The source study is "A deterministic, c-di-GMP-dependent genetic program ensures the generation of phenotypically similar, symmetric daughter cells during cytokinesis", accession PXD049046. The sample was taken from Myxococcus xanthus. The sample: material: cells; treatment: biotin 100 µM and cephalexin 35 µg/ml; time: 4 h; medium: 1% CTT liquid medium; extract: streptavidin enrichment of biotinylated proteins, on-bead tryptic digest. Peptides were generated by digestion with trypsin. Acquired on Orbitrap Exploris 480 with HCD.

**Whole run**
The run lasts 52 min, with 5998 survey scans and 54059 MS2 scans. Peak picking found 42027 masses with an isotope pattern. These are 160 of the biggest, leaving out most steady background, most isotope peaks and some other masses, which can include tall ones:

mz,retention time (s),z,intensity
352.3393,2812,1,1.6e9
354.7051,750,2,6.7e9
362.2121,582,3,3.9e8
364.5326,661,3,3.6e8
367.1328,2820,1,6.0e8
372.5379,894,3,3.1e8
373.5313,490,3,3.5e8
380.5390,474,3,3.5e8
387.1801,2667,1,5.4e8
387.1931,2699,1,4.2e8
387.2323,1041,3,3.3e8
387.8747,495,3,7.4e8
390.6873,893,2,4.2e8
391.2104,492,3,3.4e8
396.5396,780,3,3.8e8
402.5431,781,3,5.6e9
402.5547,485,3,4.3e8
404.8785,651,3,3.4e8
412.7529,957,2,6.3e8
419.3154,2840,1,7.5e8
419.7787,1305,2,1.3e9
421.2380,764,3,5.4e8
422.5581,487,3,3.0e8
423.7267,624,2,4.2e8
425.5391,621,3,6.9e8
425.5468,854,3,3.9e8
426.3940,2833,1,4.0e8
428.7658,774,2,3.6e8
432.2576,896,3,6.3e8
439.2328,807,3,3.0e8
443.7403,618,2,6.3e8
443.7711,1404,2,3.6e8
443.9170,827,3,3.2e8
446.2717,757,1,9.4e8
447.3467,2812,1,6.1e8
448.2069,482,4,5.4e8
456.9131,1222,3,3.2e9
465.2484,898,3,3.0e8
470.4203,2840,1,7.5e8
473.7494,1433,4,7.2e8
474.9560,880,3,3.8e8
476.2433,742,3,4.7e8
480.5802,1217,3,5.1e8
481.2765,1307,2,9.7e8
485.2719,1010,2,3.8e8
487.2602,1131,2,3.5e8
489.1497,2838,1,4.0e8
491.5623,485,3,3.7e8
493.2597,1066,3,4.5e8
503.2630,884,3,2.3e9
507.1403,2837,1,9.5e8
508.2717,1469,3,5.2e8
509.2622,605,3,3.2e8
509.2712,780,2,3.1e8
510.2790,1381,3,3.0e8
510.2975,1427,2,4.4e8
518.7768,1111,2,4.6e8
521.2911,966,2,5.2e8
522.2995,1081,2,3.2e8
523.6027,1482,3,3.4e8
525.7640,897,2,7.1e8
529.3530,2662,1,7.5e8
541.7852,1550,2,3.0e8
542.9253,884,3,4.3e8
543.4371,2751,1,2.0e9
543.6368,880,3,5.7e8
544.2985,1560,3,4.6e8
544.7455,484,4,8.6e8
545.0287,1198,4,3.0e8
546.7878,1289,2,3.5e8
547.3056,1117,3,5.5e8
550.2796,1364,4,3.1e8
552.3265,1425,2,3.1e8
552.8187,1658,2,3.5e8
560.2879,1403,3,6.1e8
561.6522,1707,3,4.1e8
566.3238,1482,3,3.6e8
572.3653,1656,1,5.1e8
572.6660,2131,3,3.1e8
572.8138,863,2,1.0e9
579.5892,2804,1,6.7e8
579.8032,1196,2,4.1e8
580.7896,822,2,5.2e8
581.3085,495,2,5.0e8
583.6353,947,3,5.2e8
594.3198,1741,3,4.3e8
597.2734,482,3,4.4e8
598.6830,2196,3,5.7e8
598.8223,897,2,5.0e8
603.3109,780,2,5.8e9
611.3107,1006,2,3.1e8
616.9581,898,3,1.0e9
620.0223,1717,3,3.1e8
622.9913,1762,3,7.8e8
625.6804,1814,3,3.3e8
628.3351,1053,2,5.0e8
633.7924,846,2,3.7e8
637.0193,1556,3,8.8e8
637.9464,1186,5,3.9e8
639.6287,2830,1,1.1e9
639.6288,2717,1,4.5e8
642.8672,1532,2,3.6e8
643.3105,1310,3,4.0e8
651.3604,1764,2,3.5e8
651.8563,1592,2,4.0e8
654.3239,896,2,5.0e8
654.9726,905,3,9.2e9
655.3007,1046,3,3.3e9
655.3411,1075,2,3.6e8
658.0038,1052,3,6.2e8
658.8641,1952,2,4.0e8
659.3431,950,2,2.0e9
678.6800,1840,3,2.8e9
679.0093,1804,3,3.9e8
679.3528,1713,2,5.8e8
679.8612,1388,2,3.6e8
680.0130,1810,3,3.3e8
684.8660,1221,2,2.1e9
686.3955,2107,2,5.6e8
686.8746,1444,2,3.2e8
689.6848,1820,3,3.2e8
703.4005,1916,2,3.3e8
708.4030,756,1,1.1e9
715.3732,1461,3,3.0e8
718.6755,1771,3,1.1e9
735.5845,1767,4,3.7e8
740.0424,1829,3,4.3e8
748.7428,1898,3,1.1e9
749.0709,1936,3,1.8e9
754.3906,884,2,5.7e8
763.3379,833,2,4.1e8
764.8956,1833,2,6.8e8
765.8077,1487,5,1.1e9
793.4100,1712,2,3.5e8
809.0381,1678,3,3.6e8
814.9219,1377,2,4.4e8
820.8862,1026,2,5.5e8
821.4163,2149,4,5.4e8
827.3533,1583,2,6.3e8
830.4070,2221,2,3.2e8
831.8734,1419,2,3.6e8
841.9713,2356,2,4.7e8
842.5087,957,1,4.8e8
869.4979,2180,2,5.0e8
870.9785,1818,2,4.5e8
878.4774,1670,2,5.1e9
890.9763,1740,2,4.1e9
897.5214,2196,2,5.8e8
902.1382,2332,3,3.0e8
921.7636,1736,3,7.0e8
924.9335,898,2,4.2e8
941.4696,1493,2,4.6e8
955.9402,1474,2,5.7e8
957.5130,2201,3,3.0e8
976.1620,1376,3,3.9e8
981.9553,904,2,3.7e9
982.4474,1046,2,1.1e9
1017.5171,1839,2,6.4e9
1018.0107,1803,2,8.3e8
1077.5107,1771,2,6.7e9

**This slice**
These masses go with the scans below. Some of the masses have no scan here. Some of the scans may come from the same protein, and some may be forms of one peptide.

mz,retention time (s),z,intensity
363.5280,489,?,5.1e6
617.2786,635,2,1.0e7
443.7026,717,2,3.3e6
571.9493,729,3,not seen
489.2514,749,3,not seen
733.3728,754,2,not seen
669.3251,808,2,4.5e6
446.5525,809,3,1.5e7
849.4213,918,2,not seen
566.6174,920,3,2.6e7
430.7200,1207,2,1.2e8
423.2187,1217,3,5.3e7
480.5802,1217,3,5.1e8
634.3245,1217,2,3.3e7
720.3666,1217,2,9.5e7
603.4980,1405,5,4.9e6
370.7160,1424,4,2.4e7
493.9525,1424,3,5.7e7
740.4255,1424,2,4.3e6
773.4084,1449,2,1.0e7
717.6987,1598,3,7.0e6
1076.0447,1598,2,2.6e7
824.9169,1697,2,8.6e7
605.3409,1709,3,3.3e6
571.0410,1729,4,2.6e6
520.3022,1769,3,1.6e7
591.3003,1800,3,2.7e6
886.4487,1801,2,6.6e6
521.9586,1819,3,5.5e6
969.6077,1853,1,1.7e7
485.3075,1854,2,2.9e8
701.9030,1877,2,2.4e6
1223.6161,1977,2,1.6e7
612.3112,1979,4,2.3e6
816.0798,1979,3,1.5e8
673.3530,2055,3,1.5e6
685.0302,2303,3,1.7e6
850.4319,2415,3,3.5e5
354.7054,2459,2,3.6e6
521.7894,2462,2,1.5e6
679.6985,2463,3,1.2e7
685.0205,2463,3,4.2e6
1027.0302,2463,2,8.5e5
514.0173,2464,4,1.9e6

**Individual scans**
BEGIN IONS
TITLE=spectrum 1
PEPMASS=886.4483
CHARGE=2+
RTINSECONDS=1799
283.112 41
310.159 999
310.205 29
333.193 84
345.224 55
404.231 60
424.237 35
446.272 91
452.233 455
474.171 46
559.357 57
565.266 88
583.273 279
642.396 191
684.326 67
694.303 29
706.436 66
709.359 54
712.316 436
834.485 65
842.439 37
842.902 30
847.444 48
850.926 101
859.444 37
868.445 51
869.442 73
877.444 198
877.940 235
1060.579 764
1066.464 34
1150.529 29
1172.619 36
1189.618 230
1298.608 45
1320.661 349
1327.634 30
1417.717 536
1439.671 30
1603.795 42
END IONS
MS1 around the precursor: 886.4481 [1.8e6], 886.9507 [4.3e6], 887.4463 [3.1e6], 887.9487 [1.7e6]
Fragment matches: y3 +AVR at 345.224, y4 +T at 446.272, y5 +I at 559.357, y7 +QF at 834.485, y9 +PE at 1060.579, y10 +E at 1189.618, y11 +M at 1320.661, y12 +P at 1417.717, y12++ at 709.359, b2 +K[Biotin]P at 452.233, b3 +M at 583.273, b4 +E at 712.316, b7 +PEQ at 1066.464, b3-H2O at 565.266, b4-H2O at 694.303, a2 at 424.237, a4 at 684.326, p-H2O++ at 877.444, p-NH3++ at 877.940
Possible identities: {"K[Biotin]PMEPEQFITAVR": "90%"}

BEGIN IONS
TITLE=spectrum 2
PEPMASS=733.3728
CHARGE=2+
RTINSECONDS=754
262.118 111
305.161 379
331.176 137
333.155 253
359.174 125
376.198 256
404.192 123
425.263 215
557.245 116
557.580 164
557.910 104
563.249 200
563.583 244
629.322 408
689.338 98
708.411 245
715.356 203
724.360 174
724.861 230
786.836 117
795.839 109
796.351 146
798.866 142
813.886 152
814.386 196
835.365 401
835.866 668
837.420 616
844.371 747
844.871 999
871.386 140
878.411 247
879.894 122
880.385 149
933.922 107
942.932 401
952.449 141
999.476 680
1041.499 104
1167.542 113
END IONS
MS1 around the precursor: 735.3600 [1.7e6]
Fragment matches: y3 +LHR at 425.263, y7 at 837.420, y8 +D at 952.449, y10 +SQ at 1167.542, b6 at 629.322, b10 at 1041.499, p-H2O++ at 724.360, p-NH3++ at 724.861
Possible identities: {"KGLSQDPEADLHR": "90%"}

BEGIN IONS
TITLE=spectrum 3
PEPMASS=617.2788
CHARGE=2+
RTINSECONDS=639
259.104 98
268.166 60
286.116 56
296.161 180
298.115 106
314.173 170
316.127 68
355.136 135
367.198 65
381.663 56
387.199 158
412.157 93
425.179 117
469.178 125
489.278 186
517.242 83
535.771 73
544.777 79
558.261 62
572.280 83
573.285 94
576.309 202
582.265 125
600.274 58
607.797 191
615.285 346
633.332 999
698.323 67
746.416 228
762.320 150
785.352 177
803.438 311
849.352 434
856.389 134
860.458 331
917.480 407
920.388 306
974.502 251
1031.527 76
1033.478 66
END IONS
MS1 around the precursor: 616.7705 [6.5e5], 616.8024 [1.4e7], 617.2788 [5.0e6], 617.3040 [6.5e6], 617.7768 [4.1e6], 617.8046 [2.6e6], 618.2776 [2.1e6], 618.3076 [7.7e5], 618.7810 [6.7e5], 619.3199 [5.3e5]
Fragment matches: y3 +PDR at 387.199, y5 +GN at 558.261, y6 +G at 615.285, y7 +M[Oxidation] at 762.320, y7++ at 381.663, y8 +S at 849.352, y8++ at 425.179, y9 +A at 920.388, y10 +L at 1033.478, y10++ at 517.242, b3 +EAL at 314.173, y7-CH4SO at 698.323, y8-CH4SO at 785.352, y9-CH4SO at 856.389, b3-H2O at 296.161, b4-H2O at 367.198
Possible identities: {"EALASM[Oxidation]GGNPDR": "99%"}

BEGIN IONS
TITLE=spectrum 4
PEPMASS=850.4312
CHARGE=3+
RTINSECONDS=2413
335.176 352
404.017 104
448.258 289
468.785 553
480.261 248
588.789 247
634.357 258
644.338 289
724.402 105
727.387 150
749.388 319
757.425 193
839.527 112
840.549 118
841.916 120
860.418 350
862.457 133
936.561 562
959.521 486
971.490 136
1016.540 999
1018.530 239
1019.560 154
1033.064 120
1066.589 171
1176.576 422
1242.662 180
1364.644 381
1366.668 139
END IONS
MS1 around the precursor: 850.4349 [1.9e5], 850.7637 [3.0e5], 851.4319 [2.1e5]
Fragment matches: y3 +GMK at 335.176, y4 +I at 448.258, y6 +SV at 634.357, y7 +D at 749.388, y8 +L at 862.457, y9 +P at 959.521, y9++ at 480.261, y10 +G at 1016.540, y11 +C[Carbamidomethyl] at 1176.576, y11++ at 588.789, y13 +GM at 1364.644, b8 at 757.425, b13 at 1242.662
Possible identities: {"ILPGGTAFITDVGMC[Carbamidomethyl]GPLDSVIGMK": "90%"}

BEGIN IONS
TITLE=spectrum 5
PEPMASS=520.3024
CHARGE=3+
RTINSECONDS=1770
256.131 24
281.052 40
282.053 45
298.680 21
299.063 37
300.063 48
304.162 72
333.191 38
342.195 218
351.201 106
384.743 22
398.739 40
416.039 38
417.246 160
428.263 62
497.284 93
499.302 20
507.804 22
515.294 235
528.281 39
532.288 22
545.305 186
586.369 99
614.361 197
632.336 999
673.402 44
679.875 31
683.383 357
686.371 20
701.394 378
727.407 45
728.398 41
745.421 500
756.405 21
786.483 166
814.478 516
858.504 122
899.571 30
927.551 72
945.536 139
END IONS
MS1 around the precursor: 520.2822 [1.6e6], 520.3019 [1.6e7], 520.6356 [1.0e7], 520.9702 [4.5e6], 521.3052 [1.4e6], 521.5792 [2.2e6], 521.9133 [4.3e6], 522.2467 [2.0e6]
Fragment matches: y2 +ER at 304.162, y3 +I at 417.246, y4 +Q at 545.305, y5 +S at 632.336, y6 +L at 745.421, y7 +L at 858.504, y8 +S at 945.536, b4 at 428.263, b5 +S at 515.294, b6 +V at 614.361, b7 +S at 701.394, b7++ at 351.201, b8 +L at 814.478, b10++ +LS at 507.804, y4-NH3 at 528.281, y6-H2O at 727.407, y6-NH3 at 728.398, b5-H2O at 497.284, b6-H2O++ at 298.680, b7-H2O at 683.383, b7-H2O++ at 342.195, b8-H2O++ at 398.739, a6 at 586.369, a7 at 673.402, a8 at 786.483
Possible identities: {"RTGLSVSLLSQIER": "99%"}

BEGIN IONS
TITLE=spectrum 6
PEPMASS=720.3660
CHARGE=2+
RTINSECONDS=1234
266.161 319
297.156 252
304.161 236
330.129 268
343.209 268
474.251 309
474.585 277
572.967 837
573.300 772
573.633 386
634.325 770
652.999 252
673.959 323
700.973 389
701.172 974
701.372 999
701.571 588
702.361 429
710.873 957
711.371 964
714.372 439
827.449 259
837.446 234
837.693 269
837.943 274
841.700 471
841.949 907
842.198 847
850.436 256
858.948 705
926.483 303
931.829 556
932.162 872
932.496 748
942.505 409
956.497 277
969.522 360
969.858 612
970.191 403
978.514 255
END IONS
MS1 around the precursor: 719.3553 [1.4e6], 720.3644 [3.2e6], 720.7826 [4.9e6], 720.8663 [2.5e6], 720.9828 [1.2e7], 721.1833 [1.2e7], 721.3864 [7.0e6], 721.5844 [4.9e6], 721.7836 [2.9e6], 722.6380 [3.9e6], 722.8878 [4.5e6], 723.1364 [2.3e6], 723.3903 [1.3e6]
Fragment matches: y3 +PAR at 343.209, y6 +SFH at 714.372, y7 +I at 827.449, y8 +E at 956.497, y11++ +PDV at 634.325, p-H2O++ at 711.371
Possible identities: {"ATPDVEISFHPAR": "90%"}

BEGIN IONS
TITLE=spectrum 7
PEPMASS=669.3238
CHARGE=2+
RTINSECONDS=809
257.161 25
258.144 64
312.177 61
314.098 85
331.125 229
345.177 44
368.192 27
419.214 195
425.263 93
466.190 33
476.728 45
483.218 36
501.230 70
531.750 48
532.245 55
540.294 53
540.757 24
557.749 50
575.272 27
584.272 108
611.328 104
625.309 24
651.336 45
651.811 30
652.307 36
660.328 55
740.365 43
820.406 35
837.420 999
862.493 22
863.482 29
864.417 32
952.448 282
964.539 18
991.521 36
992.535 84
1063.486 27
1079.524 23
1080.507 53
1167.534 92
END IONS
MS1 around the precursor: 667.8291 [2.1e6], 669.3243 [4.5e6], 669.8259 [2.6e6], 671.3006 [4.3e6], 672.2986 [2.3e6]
Against scan 2, the neutral mass is about 128.10 Da lighter. The peaks in common include scan 2's y3, y7, y8 and y10. Shifted by that mass: that scan's b6 to 501.230 (b5 here).
Fragment matches: y2 +HR at 312.177, y3 +L at 425.263, y4 +D at 540.294, y5 +A at 611.328, y6 +E at 740.365, y7 +P at 837.420, y7++ at 419.214, y8 +D at 952.448, y8++ at 476.728, y9 +Q at 1080.507, y9++ at 540.757, y10 +S at 1167.534, y10++ at 584.272, b3 +GLS at 258.144, b5 +QD at 501.230, y9-NH3 at 1063.486, y9-H2O++ at 531.750, y9-NH3++ at 532.245, y10-H2O++ at 575.272, b4-H2O at 368.192, b5-H2O at 483.218, SQD internal at 331.125
Possible identities: {"GLSQDPEADLHR": "99%"}

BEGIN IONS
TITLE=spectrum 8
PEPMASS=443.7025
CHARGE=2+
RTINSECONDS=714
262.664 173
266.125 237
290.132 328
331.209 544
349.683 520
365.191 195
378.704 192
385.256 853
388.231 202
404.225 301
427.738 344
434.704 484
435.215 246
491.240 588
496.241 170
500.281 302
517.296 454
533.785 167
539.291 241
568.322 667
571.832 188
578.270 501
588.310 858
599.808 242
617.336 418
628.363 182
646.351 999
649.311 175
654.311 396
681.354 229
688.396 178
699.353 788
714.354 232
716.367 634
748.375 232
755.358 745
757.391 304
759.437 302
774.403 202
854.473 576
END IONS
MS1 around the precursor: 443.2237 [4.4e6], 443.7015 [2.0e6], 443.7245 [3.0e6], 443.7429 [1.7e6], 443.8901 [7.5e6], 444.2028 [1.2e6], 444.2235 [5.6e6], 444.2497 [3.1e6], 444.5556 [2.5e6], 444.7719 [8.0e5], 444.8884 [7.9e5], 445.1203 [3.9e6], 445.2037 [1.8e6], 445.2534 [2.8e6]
Fragment matches: y5 at 539.291, y6 +D at 654.311, y7 +T at 755.358, p-H2O++ at 434.704
Possible identities: {"MTDSFGTK": "90%"}

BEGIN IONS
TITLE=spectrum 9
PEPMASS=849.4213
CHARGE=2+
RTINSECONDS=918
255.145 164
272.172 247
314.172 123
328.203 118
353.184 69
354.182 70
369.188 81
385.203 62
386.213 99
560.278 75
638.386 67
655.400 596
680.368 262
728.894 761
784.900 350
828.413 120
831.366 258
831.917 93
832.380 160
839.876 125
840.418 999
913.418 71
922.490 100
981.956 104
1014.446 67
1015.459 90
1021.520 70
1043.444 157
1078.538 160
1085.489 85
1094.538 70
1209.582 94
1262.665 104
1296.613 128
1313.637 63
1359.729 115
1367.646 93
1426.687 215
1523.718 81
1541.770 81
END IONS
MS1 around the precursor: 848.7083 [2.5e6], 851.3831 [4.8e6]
Fragment matches: y2 +PR at 272.172, y3 +N at 386.213, y5 +RI at 655.400, y12 at 1313.637, y15++ +ALA at 784.900, b3 +EAL at 314.172, b4 +A at 385.203, b9 at 831.366, b11 +PD at 1043.444, b14 +RIN at 1426.687, b15 +P at 1523.718, y2-NH3 at 255.145, y3-NH3 at 369.188, y9-NH3 at 1021.520, y10-NH3 at 1078.538, y11-NH3 at 1209.582, y12-NH3 at 1296.613, y13-NH3 at 1367.646, p-H2O++ at 840.418
Possible identities: {"EALASMGGNPDRINPR": "99%"}

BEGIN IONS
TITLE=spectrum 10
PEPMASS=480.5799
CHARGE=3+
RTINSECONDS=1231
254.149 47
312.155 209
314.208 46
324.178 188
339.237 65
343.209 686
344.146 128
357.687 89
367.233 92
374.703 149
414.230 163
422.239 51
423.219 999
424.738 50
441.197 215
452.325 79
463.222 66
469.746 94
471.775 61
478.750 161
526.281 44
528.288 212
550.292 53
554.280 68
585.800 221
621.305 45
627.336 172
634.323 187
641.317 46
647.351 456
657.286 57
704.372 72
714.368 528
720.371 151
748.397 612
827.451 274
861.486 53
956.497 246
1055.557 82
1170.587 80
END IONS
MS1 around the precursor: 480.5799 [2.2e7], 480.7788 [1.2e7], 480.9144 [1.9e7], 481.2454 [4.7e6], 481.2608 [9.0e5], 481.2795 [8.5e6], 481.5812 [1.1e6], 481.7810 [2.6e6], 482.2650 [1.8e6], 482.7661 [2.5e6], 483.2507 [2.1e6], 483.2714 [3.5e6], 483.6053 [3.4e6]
Same neutral mass as scan 6, at another charge and at about the same time. The peaks in common include that scan's y3, y6, y7, y8 and y11++.
Fragment matches: y3 +PAR at 343.209, y5 +FH at 627.336, y6 +S at 714.368, y6++ at 357.687, y7 +I at 827.451, y7++ at 414.230, y8 +E at 956.497, y8++ at 478.750, y9 +V at 1055.557, y9++ at 528.288, y10 +D at 1170.587, y10++ at 585.800, y11++ +P at 634.323, y11+++ at 423.219, y8-H2O++ at 469.746, p++ at 720.371, PDV internal at 312.155, DVE internal at 344.146, PDVE internal at 441.197, PDVEI internal at 554.280, PDVEIS internal at 641.317
Possible identities: {"ATPDVEISFHPAR": "99%"}
Probable co-eluting peptide: VITPEFVR, 2+, precursor 480.78. Ions: b3 at 314.208, y5 at 647.351, y6 at 748.397, y7 at 861.486

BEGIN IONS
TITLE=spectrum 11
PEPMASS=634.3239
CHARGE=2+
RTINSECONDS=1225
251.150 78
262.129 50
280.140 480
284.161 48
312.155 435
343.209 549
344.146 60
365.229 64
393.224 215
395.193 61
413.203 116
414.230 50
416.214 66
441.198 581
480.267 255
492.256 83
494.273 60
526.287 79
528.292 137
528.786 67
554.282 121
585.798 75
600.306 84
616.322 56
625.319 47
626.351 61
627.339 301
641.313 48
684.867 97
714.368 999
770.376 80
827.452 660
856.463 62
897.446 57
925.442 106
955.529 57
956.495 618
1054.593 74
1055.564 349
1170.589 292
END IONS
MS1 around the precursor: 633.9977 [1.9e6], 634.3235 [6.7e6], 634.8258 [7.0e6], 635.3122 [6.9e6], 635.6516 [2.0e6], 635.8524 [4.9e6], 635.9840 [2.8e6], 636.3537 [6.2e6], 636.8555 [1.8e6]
Relative to scan 6, this peptide measures about 172.08 Da lighter. The two peak together, so the shorter may have broken off the longer in the ion source. Shared peaks include that scan's y3, y6, y7 and y8.
Fragment matches: y3 +PAR at 343.209, y4 +H at 480.267, y5 +F at 627.339, y6 +S at 714.368, y7 +I at 827.452, y7++ at 414.230, y8 +E at 956.495, y9 +V at 1055.564, y10 +D at 1170.589, y10++ at 585.798, b3 +PDV at 312.155, b4 +E at 441.198, b5 +I at 554.282, b6 +S at 641.313, b8 +FH at 925.442, b7-H2O at 770.376, a3 at 284.161, a4 at 413.203, a5 at 526.287, a8 at 897.446, p-H2O++ at 625.319, DVE internal at 344.146
Possible identities: {"PDVEISFHPAR": "99%"}

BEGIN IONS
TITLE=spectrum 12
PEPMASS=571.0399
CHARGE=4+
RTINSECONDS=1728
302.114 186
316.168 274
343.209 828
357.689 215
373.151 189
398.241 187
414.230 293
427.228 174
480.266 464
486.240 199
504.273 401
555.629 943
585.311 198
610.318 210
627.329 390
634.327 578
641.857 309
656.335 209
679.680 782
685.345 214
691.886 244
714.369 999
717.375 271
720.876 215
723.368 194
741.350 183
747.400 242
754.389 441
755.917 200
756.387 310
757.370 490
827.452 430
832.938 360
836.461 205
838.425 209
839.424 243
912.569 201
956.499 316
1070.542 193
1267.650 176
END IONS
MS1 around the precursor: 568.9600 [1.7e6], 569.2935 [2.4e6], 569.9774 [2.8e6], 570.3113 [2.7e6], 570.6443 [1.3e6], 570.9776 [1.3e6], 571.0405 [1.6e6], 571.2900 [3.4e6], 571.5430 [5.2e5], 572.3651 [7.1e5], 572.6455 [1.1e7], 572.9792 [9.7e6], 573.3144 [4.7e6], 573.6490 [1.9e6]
Compared with scan 10, the neutral mass is about 841.41 Da heavier. Recurring here: scan 10's y3, y5, y6, y6++, y7, y7++, y8 and y11++.
Fragment matches: y3 +PAR at 343.209, y4 +H at 480.266, y5 +F at 627.329, y6 +S at 714.369, y6++ at 357.689, y7 +I at 827.452, y7++ at 414.230, y8 +E at 956.499, y11 +PDV at 1267.650, y11++ at 634.327, y15++ at 832.938, y15+++ at 555.629, y18+++ +AWD at 679.680, y19+++ +L at 717.375, b3 +MLA at 316.168, y5-NH3 at 610.318, WD internal at 302.114, AWD internal at 373.151, PKAT internal at 398.241
Possible identities: {"MLAWDPKATPDVEISFHPAR": "99%"}

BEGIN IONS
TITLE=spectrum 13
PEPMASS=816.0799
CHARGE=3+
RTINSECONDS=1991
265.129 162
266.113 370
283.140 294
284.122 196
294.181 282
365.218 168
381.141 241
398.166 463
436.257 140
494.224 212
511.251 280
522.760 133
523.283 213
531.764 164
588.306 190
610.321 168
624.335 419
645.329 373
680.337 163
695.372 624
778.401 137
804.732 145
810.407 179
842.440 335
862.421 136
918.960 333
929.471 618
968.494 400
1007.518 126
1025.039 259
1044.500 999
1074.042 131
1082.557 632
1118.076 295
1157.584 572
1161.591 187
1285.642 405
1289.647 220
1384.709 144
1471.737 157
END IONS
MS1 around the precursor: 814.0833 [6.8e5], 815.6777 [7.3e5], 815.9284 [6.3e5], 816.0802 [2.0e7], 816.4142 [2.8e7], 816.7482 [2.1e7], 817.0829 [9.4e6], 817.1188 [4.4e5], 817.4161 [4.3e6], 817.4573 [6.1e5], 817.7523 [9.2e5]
Fragment matches: y2 +FK at 294.181, y3 +A at 365.218, y4 +A at 436.257, y5 +S at 523.283, y6 +T at 624.335, y7 +A at 695.372, y8 +F at 842.440, y9 +S at 929.471, y10 +D at 1044.500, y11 +I at 1157.584, y12 +Q at 1285.642, y13 +V at 1384.709, y14 +S at 1471.737, y16++ +DH at 862.421, y17++ +I at 918.960, y18++ +V at 968.494, y19++ +L at 1025.039, y20++ +D at 1082.557, y21++ +A at 1118.076, b3 +NPA at 283.140, b4 +D at 398.166, b5 +L at 511.251, b6 +V at 610.321, b10++ at 531.764, b11 +V at 1161.591, b12 +Q at 1289.647, b12++ at 645.329, y20-NH3++ at 1074.042, b3-H2O at 265.129, b3-NH3 at 266.113, b4-NH3 at 381.141, b5-NH3 at 494.224, p-NH3+++ at 810.407, PAD internal at 284.122
Possible identities: {"NPADLVIDHSVQIDSFATSAAFK": "99%"}

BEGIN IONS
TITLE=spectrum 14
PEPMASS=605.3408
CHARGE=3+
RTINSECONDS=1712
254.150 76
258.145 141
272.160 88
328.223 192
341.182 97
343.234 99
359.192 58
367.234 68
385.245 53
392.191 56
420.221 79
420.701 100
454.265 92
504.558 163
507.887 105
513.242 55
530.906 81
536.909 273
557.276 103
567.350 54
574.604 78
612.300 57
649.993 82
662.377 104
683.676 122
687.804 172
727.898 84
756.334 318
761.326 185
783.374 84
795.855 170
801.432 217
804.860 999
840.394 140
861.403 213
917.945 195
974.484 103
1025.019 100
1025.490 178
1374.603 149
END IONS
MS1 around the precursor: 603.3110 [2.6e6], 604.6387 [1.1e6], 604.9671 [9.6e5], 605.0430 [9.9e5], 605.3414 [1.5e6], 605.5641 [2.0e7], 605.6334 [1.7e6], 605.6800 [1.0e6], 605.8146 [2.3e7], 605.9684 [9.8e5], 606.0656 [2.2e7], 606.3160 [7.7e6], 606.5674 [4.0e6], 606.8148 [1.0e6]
Fragment matches: y13++ at 662.377, y14++ +M at 727.898, y15++ +F at 801.432
Possible identities: {"VLFMGDVVGRPGLQAVR": "60%", "anything else": "40%"}
Probable co-eluting peptide: LSGLTLLLPHGYEGQGPEHSSAR, 4+, precursor 605.56. Ions: b3 at 258.145, y4 at 420.221, y5 at 557.276, y7 at 783.374, y8 at 840.394, y13 at 1374.603

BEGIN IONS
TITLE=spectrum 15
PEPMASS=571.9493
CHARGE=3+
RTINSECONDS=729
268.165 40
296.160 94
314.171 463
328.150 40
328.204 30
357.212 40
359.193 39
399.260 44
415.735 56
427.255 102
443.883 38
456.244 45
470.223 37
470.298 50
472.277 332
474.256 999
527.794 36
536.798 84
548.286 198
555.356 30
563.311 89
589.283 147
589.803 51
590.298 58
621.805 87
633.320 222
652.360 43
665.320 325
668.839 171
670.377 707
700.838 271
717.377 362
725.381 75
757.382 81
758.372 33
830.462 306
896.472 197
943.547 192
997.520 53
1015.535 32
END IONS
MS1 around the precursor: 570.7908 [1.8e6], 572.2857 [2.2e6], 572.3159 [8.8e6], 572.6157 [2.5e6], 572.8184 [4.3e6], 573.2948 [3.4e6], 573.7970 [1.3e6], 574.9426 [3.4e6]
Compared with scan 3, the neutral mass is about 480.28 Da heavier. The peaks in common include that scan's b3. Shifted by that mass, divided by the ion's charge: that scan's y7++ to 621.805 (y11++ here), y8++ to 665.320 (y12++ here), y10++ to 757.382 (y14++ here).
Fragment matches: y5++ at 328.204, y10++ at 548.286, y11++ +M[Oxidation] at 621.805, y12++ +S at 665.320, y13++ +A at 700.838, y14++ +L at 757.382, b3 +EAL at 314.171, y11-CH4SO++ at 589.803, y12-CH4SO++ at 633.320, y13-CH4SO++ at 668.839, y14-CH4SO++ at 725.381, b3-H2O at 296.160
Possible identities: {"EALASM[Oxidation]GGNPDRINPR": "90%"}
Probable co-eluting peptide: AELLKDPETK, 2+, precursor 572.31. Ions: b4 at 427.255, y4 at 474.256, y5 at 589.283, b6 at 670.377, y6 at 717.377, y7 at 830.462, b8 at 896.472, y8 at 943.547, b9 at 997.520

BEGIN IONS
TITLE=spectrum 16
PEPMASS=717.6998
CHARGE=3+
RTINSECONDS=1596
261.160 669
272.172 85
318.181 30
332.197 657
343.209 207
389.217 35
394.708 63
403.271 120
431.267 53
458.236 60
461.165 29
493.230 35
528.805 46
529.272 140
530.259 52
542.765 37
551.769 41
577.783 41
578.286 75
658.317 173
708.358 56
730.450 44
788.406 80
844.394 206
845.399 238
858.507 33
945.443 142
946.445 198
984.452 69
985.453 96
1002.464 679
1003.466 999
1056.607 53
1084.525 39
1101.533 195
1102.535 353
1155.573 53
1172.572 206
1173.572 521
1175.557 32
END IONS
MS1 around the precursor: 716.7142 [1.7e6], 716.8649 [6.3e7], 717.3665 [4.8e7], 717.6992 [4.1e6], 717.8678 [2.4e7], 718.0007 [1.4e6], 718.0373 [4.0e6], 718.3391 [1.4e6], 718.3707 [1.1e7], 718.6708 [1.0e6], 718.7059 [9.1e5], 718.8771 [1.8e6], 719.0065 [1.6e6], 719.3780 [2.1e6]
Fragment matches: y6 at 730.450, y7 +Q at 858.507, y9 +PT at 1056.607, y9++ at 528.805, b4-H2O at 461.165
Possible identities: {"EGYEVVTTTDPTQTVEILR": "60%", "anything else": "40%"}
Probable co-eluting peptide: FLAVGTWEADAPR, 2+, precursor 716.87. Ions: b2 at 261.160, y2 at 272.172, b3 at 332.197, y3 at 343.209, b4 at 431.267, y4 at 458.236, y5 at 529.272, y6 at 658.317, y7 at 844.394, y8 at 945.443, y9 at 1002.464, y10 at 1101.533, y11 at 1172.572

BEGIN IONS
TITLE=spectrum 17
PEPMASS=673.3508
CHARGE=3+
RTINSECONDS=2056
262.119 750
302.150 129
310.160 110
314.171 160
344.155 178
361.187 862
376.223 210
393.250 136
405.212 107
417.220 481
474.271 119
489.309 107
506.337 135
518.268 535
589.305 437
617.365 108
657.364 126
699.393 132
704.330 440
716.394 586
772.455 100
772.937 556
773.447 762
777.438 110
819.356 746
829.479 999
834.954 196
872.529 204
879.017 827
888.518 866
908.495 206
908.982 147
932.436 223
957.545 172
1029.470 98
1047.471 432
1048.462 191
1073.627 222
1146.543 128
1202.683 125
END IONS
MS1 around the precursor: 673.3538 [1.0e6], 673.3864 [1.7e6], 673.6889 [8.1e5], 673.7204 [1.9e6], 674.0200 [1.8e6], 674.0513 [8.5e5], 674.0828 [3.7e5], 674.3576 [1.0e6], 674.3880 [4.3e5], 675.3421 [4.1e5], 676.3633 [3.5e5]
Fragment matches: y4 at 417.220, y5 +T at 518.268, y6 +A at 589.305, y7 +D at 704.330, y8 +D at 819.356, y9 +I at 932.436, y10 +D at 1047.471, y11 +V at 1146.543, b3 +LVY at 376.223, b4 +L at 489.309, b5 +Q at 617.365, b7 +GV at 773.447, b8 +V at 872.529, y7-NH3++ at 344.155, y10-H2O at 1029.470, b6-NH3 at 657.364, VVD internal at 314.171, YLQ internal at 405.212
Possible identities: {"LVYLQGVVVDIDDATGQGR": "90%"}
Probable co-eluting peptide: NFVLLTQEGKPGLDIFVK, 3+, precursor 673.38. Ions: b2 at 262.119, b3 at 361.187, y3 at 393.250, b4 at 474.271, y4 at 506.337, y8 at 888.518, y11 at 1202.683

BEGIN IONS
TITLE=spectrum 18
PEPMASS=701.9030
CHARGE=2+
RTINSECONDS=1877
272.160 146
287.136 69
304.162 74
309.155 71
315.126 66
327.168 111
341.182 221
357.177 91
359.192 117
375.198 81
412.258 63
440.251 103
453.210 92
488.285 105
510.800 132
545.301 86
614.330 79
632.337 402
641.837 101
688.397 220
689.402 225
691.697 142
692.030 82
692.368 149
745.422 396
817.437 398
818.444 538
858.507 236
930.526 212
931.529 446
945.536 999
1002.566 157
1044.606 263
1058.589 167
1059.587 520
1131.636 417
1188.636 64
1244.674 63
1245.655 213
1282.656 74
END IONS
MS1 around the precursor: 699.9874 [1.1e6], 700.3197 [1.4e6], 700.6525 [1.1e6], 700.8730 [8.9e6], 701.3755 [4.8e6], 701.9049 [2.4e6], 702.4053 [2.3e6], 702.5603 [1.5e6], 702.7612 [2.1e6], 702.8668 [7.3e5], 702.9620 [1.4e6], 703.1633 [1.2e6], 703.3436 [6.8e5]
Against scan 5, this peptide measures about 156.09 Da lighter. Shared peaks include scan 5's y2, y5, y6 and y8. Moved by the same mass: that scan's b5 to 359.192 (b4 here).
Fragment matches: y2 +ER at 304.162, y5 +SQI at 632.337, y6 +L at 745.422, y8 +SL at 945.536, y9 +V at 1044.606, y10 +S at 1131.636, b3 +TGL at 272.160, b4 +S at 359.192, y2-NH3 at 287.136, y5-H2O at 614.330, b4-H2O at 341.182, b5-H2O at 440.251
Possible identities: {"TGLSVSLLSQIER": "90%"}
Probable co-eluting peptide: GVGEGAIESILEAR, 2+, precursor 700.87. Ions: y3 at 375.198, y4 at 488.285, y6 at 688.397, y7 at 817.437, y8 at 930.526, y10 at 1058.589

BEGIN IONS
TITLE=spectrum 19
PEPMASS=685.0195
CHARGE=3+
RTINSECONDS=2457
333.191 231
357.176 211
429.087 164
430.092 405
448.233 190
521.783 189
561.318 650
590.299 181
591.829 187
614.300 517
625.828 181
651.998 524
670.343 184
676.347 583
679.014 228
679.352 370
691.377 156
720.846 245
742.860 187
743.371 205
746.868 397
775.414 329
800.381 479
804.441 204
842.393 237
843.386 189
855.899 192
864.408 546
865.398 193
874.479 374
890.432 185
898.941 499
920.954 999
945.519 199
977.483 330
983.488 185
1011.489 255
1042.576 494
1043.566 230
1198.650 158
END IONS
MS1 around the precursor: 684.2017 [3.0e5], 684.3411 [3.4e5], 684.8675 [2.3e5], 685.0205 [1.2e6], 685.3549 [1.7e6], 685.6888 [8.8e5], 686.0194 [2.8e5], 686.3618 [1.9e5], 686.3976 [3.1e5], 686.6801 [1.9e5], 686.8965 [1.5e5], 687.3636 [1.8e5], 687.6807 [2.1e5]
Fragment matches: y4 at 448.233, y5 +L at 561.318, y6 +D at 676.347, y7 +V at 775.414, y8 +V at 874.479, y9 +A at 945.519, y10 +P at 1042.576, y10++ at 521.783, y12 +GV at 1198.650, y15++ +D[Cation:Ca]FT at 800.381, y16++ +Q at 864.408, y17++ +L at 920.954, y17+++ at 614.300, y18++ +L at 977.483, y18+++ at 651.998, b9 at 1011.489, y16-NH3++ at 855.899, a9 at 983.488, p-H2O+++ at 679.014, p-NH3+++ at 679.352
Possible identities: {"VLLQDFTGVPAVVDLAAMR with a calcium ion in place of two protons (+37.947 Da); the site is not settled": "90%"}

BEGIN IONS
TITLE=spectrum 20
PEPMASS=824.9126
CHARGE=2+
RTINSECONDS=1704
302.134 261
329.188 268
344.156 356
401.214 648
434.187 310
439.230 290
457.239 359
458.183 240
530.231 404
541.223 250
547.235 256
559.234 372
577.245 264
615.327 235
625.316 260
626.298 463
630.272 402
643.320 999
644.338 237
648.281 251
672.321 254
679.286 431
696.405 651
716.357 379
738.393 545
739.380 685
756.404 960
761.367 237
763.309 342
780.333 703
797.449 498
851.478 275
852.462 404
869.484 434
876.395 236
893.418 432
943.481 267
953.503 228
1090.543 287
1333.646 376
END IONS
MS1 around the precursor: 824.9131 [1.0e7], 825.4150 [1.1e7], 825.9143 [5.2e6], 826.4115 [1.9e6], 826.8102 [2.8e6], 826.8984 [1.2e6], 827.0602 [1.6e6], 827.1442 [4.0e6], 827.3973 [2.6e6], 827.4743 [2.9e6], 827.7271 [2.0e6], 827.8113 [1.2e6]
Fragment matches: nothing assigned
Possible identities: none found

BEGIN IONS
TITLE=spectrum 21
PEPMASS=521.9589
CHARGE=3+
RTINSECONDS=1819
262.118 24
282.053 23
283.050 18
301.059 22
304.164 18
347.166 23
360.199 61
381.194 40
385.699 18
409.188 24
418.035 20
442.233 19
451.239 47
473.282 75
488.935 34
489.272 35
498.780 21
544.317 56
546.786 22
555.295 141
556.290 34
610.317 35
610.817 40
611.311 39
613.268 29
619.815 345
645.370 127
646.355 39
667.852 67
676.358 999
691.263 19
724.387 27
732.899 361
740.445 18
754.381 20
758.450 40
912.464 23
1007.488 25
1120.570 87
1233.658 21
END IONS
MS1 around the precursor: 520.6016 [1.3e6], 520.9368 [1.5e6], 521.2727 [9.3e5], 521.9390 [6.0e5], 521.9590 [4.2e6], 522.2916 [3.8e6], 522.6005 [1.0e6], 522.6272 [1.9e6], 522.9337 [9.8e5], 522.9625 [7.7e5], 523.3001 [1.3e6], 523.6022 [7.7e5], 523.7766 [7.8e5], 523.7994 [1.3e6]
Fragment matches: y3 +DGR at 347.166, y5 +HE at 613.268, y9++ at 555.295, y10++ +E at 619.815, y11++ +L at 676.358, y11+++ at 451.239, y12++ +L at 732.899, y12+++ at 488.935, y8-H2O++ at 489.272, y9-NH3++ at 546.786, y12-NH3++ at 724.387
Possible identities: {"VLLENLLRHEDGR": "99%"}
Probable co-eluting peptide: SYDDVEVLTALANR, 3+, precursor 522.60. Ions: y3 at 360.199, y4 at 473.282, y5 at 544.317, y6 at 645.370, y7 at 758.450

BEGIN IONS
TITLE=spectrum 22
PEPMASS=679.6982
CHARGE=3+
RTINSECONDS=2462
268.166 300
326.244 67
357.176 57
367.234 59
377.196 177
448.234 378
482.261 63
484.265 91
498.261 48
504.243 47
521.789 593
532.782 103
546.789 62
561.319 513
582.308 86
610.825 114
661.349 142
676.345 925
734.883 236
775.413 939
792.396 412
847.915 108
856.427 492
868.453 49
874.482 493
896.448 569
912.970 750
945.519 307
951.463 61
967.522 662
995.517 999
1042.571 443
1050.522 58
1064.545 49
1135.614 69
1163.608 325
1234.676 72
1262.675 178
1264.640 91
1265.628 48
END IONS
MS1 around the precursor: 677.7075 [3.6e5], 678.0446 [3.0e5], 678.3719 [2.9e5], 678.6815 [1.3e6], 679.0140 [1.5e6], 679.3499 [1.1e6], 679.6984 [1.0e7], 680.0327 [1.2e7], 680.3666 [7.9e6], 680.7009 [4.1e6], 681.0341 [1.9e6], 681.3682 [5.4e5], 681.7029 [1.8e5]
Fragment matches: nothing assigned
Possible identities: unknown

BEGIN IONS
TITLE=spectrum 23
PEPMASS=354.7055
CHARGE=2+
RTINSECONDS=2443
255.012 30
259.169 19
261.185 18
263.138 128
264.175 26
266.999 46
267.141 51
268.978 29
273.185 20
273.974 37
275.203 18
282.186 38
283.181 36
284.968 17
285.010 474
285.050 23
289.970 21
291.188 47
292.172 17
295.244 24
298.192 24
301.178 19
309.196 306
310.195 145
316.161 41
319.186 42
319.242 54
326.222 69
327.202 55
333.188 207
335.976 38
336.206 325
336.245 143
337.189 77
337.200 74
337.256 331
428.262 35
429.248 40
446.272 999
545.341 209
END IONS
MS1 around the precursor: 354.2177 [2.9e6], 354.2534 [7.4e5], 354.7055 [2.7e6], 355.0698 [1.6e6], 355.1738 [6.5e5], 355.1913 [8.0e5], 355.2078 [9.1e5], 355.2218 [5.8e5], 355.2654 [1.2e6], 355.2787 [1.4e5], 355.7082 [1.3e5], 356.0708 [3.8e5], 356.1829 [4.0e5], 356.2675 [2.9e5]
Fragment matches: nothing assigned
Possible identities: not identified

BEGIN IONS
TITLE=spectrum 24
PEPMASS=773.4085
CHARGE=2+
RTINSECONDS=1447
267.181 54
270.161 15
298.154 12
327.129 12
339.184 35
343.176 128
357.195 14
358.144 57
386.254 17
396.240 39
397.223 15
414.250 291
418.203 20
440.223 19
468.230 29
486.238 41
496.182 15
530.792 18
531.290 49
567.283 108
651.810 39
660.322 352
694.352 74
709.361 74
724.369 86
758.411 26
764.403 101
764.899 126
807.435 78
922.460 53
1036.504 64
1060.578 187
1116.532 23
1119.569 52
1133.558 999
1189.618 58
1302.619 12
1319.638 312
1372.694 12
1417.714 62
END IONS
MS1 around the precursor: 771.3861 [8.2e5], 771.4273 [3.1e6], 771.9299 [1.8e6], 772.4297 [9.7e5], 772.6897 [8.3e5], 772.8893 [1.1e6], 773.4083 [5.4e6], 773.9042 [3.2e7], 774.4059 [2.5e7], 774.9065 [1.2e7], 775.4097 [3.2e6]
Relative to scan 1, this peptide measures about 226.08 Da lighter. Recurring here: scan 1's y9, y10, y12 and y12++. Shifted by that mass: scan 1's b3 to 357.195, b4 to 486.238.
Fragment matches: y9 at 1060.578, y9++ at 530.792, y10 +E at 1189.618, y12 +PM at 1417.714, y12++ at 709.361, b3 +KPM at 357.195, b4 +E at 486.238, b3-H2O at 339.184, b4-H2O at 468.230, p-H2O++ at 764.403, p-NH3++ at 764.899
Possible identities: {"KPMEPEQFITAVR": "90%"}

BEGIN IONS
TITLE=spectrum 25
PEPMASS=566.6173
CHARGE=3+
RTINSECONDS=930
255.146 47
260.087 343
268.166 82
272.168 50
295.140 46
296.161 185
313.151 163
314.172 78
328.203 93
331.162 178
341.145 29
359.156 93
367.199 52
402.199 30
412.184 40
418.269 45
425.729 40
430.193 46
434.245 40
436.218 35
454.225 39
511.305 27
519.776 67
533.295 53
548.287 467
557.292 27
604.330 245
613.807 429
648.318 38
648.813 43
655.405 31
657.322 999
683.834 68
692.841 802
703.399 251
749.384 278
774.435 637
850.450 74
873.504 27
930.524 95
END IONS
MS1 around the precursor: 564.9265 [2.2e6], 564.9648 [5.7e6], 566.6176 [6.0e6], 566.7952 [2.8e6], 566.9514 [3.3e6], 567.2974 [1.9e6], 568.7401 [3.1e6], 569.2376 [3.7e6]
The same neutral mass as scan 9, in a different charge state and at about the same time. Shared peaks include that scan's b3, y2 and y5.
Fragment matches: y2 +PR at 272.168, y5 +RIN at 655.405, y5++ at 328.203, y7++ +PD at 434.245, y9++ +GN at 519.776, y10++ +G at 548.287, y11++ +M at 613.807, y12++ +S at 657.322, y13++ +A at 692.841, y14++ +L at 749.384, b3 +EAL at 314.172, y2-NH3 at 255.146, y7-NH3 at 850.450, y7-NH3++ at 425.729, y12-NH3++ at 648.813, y13-H2O++ at 683.834, b3-H2O at 296.161, b4-H2O at 367.199, b5-H2O at 454.225
Possible identities: {"EALASMGGNPDRINPR": "99%"}
Probable co-eluting peptide: SDGVAVADSIAK, 2+, precursor 566.79. Ions: b3 at 260.087, b4 at 359.156, y4 at 418.269, b5 at 430.193, y5 at 533.295, y6 at 604.330, y7 at 703.399, y8 at 774.435, y9 at 873.504, y10 at 930.524

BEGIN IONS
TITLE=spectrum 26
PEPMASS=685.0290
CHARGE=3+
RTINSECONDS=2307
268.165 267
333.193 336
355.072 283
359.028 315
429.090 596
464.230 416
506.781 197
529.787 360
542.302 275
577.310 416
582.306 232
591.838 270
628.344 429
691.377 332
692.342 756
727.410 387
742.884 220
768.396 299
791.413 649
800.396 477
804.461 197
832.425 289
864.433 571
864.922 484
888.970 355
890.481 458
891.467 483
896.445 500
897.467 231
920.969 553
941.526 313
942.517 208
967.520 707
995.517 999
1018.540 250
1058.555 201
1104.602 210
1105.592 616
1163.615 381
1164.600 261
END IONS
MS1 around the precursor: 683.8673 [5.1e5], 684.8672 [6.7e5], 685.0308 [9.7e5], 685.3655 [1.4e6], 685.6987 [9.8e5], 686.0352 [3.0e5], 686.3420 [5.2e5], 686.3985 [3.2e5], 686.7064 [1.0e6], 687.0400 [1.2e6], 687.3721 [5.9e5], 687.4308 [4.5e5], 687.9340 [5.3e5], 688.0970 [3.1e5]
Fragment matches: y4 at 464.230, y5 +L at 577.310, y6 +D at 692.342, y7 +V at 791.413, y8 +V at 890.481, y10 +PA at 1058.555, y10++ at 529.787, y15++ at 800.396, y16++ +Q at 864.433, y17++ +L at 920.969, b8 at 896.445, b9 +V at 995.517, b11 +PA at 1163.615, y6-CH4SO at 628.344, y7-CH4SO at 727.410, y15-CH4SO++ at 768.396, y16-CH4SO++ at 832.425, y17-CH4SO++ at 888.970, a9 at 967.520, VPA internal at 268.165
Possible identities: {"VLLQDFTGVPAVVDLAAM[Oxidation]R + a sodium ion in place of a proton (+21.982 Da) (site open)": "90%"}

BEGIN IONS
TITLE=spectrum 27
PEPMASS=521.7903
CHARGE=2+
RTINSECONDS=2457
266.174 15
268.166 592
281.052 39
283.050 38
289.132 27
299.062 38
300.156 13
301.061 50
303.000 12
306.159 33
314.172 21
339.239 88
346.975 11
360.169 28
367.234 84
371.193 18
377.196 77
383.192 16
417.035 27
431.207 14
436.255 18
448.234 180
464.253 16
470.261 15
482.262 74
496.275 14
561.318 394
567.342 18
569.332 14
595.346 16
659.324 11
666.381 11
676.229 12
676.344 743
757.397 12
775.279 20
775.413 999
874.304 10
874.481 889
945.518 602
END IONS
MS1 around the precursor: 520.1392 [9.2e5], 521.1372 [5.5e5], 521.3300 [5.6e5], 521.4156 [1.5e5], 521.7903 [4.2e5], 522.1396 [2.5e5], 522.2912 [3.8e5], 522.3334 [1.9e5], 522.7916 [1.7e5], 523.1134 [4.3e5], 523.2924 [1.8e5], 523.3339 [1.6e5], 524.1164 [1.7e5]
Relative to scan 19, the neutral mass is about 1010.47 Da lighter. The two peak together, so the shorter may have broken off the longer in the ion source. The peaks in common include that scan's y4, y5, y6, y7, y8 and y9.
Fragment matches: y2 +MR at 306.159, y3 +A at 377.196, y4 +A at 448.234, y5 +L at 561.318, y6 +D at 676.344, y7 +V at 775.413, y8 +V at 874.481, y9 +A at 945.518, b3 +PAV at 268.166, b4 +V at 367.234, b5 +D at 482.262, b6 +L at 595.346, b7 +A at 666.381, y2-NH3 at 289.132, y3-NH3 at 360.169, y4-NH3 at 431.207, y6-NH3 at 659.324, y7-H2O at 757.397, b5-H2O at 464.253, a4 at 339.239, DLA internal at 300.156, VVD internal at 314.172, DLAA internal at 371.193
Possible identities: {"PAVVDLAAMR": "99%"}

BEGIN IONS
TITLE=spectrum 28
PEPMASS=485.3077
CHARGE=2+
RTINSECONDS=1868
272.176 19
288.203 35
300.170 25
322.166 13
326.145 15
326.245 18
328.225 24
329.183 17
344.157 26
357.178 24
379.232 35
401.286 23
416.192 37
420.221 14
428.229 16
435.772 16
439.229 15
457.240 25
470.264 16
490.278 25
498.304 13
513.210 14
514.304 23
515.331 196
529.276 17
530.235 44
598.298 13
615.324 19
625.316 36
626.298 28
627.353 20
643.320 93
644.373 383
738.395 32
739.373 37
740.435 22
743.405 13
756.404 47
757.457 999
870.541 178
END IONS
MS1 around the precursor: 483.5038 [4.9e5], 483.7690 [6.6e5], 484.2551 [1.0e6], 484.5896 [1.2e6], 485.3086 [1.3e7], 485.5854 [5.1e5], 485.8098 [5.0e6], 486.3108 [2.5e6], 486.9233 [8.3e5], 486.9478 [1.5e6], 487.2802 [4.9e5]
Fragment matches: y2 +LR at 288.203, y3 +L at 401.286, y4 +N at 515.331, y5 +E at 644.373, y6 +L at 757.457, y6++ at 379.232, y7 +L at 870.541, y7++ at 435.772, b3 +VLL at 326.245, y4-NH3 at 498.304, y6-NH3 at 740.435, LEN internal at 357.178, LLEN internal at 470.264
Possible identities: {"VLLENLLR": "99%"}

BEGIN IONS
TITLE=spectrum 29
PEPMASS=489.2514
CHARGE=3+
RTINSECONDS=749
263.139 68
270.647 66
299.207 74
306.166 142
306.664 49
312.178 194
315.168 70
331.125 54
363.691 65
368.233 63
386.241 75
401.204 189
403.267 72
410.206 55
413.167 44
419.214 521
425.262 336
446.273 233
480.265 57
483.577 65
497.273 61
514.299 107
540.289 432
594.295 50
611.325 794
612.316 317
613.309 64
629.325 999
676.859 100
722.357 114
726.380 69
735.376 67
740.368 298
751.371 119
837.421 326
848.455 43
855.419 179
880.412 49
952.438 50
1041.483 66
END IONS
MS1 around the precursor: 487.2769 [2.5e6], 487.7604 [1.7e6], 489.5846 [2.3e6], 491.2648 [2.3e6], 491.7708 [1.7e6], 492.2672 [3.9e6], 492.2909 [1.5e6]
The same neutral mass as scan 2, at another charge and at about the same time. Recurring here: scan 2's b6, b10, y3 and y7.
Fragment matches: y2 +HR at 312.178, y3 +L at 425.262, y4 +D at 540.289, y4++ at 270.647, y5 +A at 611.325, y5++ at 306.166, y6 +E at 740.368, y7 +P at 837.421, y7++ at 419.214, b3 +KGL at 299.207, b4 +S at 386.241, b5 +Q at 514.299, b6 +D at 629.325, b6++ at 315.168, b7 +P at 726.380, b7++ at 363.691, b8 +E at 855.419, b10 +AD at 1041.483, y5-NH3 at 594.295, y6-H2O at 722.357, y7-H2O++ at 410.206, b4-H2O at 368.233, b5-NH3 at 497.273, p-NH3+++ at 483.577, SQD internal at 331.125, DPEA internal at 413.167
Possible identities: {"KGLSQDPEADLHR": "99%"}

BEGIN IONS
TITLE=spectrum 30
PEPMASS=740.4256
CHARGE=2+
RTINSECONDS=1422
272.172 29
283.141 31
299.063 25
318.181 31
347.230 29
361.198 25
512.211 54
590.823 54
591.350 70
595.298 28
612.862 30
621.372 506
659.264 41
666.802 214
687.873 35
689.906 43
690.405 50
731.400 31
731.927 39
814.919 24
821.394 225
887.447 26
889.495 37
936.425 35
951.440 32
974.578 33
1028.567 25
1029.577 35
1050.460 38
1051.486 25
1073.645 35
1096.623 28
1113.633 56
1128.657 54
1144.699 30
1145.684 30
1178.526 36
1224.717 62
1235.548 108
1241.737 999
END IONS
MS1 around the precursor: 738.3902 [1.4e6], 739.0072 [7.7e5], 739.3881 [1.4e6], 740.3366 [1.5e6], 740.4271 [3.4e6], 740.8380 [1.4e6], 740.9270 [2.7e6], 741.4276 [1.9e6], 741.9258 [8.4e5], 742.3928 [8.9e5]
Fragment matches: y3 +SLK at 347.230, y5 +PF at 591.350, y8 +NRL at 974.578, y9 +V at 1073.645, y11 +PA at 1241.737, y11++ at 621.372, y12++ +H at 689.906, b8 at 889.495, y11-NH3 at 1224.717, y11-NH3++ at 612.862, y12++ 13C at 690.405
Possible identities: {"THPAVNRLPFSLK": "99%"}

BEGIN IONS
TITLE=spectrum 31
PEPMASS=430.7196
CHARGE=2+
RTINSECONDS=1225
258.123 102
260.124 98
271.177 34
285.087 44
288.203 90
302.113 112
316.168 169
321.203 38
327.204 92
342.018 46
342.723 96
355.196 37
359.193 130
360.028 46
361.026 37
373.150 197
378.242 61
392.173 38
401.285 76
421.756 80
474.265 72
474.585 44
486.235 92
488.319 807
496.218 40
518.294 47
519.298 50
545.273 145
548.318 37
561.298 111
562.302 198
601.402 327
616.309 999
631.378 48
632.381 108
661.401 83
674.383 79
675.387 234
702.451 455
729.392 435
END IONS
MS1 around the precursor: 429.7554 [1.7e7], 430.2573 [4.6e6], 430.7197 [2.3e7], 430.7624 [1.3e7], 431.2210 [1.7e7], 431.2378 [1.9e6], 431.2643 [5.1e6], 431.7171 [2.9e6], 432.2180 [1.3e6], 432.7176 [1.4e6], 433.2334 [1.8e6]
Fragment matches: y3 +DPK at 359.193, y4 +W at 545.273, y5 +A at 616.309, y6 +L at 729.392, b3 +MLA at 316.168, AWD internal at 373.150, LAWD internal at 486.235
Possible identities: {"MLAWDPK": "99%"}
Probable co-eluting peptide: SATISLLR, 2+, precursor 430.76. Ions: b3 at 260.124, y2 at 288.203, y3 at 401.285, y4 at 488.319, y5 at 601.402, y6 at 702.451

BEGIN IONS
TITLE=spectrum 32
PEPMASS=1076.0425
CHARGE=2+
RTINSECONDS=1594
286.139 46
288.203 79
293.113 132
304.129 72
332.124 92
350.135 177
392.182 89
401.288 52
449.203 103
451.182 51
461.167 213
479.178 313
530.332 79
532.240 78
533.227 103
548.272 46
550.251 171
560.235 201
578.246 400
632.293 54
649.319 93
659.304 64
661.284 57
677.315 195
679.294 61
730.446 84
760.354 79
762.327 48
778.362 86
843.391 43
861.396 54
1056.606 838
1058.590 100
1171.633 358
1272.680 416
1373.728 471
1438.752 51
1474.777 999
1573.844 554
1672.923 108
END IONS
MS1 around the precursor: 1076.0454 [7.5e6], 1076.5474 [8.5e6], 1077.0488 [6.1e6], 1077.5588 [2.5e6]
Fragment matches: y2 +LR at 288.203, y3 +I at 401.288, y4 +E at 530.332, y6 +TV at 730.446, y9 +PTQ at 1056.606, y10 +D at 1171.633, y11 +T at 1272.680, y12 +T at 1373.728, y13 +T at 1474.777, y14 +V at 1573.844, y15 +V at 1672.923, b3 +EGY at 350.135, b4 +E at 479.178, b5 +V at 578.246, b6 +V at 677.315, b7 +T at 778.362, b3-H2O at 332.124, b4-H2O at 461.167, b5-H2O at 560.235, b6-H2O at 659.304, b7-H2O at 760.354, b8-H2O at 861.396, a4 at 451.182, a5 at 550.251, a6 at 649.319, YE internal at 293.113, YEV internal at 392.182, GYEV internal at 449.203
Possible identities: {"EGYEVVTTTDPTQTVEILR": "99%"}

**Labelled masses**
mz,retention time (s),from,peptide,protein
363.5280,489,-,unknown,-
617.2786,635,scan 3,EALASM[Oxidation]GGNPDR,acnA
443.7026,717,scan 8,MTDSFGTK,acnA
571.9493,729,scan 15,EALASM[Oxidation]GGNPDRINPR,acnA
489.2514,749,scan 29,KGLSQDPEADLHR,digR
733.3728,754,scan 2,KGLSQDPEADLHR,digR
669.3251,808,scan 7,GLSQDPEADLHR,digR
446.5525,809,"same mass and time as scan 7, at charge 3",GLSQDPEADLHR,digR
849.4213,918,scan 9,EALASMGGNPDRINPR,acnA
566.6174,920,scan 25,EALASMGGNPDRINPR,acnA
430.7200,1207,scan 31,MLAWDPK,acnA
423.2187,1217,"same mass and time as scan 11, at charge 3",PDVEISFHPAR,acnA
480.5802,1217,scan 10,ATPDVEISFHPAR,acnA
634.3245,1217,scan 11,PDVEISFHPAR,acnA
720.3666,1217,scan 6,ATPDVEISFHPAR,acnA
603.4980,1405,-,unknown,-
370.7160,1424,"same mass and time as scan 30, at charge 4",THPAVNRLPFSLK,acnA
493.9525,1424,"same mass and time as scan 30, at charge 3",THPAVNRLPFSLK,acnA
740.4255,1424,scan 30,THPAVNRLPFSLK,acnA
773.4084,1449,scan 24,KPMEPEQFITAVR,digR
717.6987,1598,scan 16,EGYEVVTTTDPTQTVEILR (uncertain),"digR, if the peptide is right"
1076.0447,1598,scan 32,EGYEVVTTTDPTQTVEILR,digR
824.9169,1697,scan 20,unknown,-
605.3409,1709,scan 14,VLFMGDVVGRPGLQAVR (uncertain),"Metallophosphoesterase (Q1D837), if the peptide is right"
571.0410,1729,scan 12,MLAWDPKATPDVEISFHPAR,acnA
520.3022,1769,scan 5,RTGLSVSLLSQIER,digR
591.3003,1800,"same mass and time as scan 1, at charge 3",K[Biotin]PMEPEQFITAVR,digR
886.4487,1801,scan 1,K[Biotin]PMEPEQFITAVR,digR
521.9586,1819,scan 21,VLLENLLRHEDGR,acnA
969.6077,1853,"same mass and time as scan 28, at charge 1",VLLENLLR,acnA
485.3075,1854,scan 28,VLLENLLR,acnA
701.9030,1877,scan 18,TGLSVSLLSQIER,digR
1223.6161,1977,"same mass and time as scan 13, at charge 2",NPADLVIDHSVQIDSFATSAAFK,acnA
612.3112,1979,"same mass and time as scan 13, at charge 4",NPADLVIDHSVQIDSFATSAAFK,acnA
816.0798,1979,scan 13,NPADLVIDHSVQIDSFATSAAFK,acnA
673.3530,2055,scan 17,LVYLQGVVVDIDDATGQGR,Metallophosphoesterase (Q1D837)
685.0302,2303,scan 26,VLLQDFTGVPAVVDLAAM[Oxidation]R with a sodium ion in place of a proton (+21.982 Da) (unlocalised),acnA
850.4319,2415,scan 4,ILPGGTAFITDVGMC[Carbamidomethyl]GPLDSVIGMK,Metallophosphoesterase (Q1D837)
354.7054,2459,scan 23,unknown,-
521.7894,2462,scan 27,PAVVDLAAMR,acnA
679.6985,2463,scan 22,unknown,-
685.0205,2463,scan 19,VLLQDFTGVPAVVDLAAMR + a calcium ion in place of two protons (+37.947 Da) (site open),acnA
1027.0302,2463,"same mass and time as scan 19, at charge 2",VLLQDFTGVPAVVDLAAMR + a calcium ion in place of two protons (+37.947 Da) (site open),acnA
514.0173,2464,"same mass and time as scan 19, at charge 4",VLLQDFTGVPAVVDLAAMR with a calcium ion in place of two protons (+37.947 Da) (unlocalised),acnA

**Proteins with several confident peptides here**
- Scans 1, 2, 5, 7, 18, 24, 29 and 32: 6 peptides of DigR (digR, Q1A7N5). These scans cover residues 25-43, 103-115, 121-133 and 156-169 of its 197 residues. Scan 16 may belong here too.
- Scans 3, 6, 8, 9, 10, 11, 12, 13, 15, 19, 21, 25, 26, 27, 28, 30 and 31: 13 peptides of Aconitate hydratase (acnA, Q1DCK3). These scans cover residues 1-8, 29-54 and 64-141 of its 909 residues.
- Scans 4 and 17: 2 peptides of Metallophosphoesterase (MXAN_2977, Q1D837). These scans cover residues 187-211 and 232-250 of its 262 residues. Scan 14 may belong here too.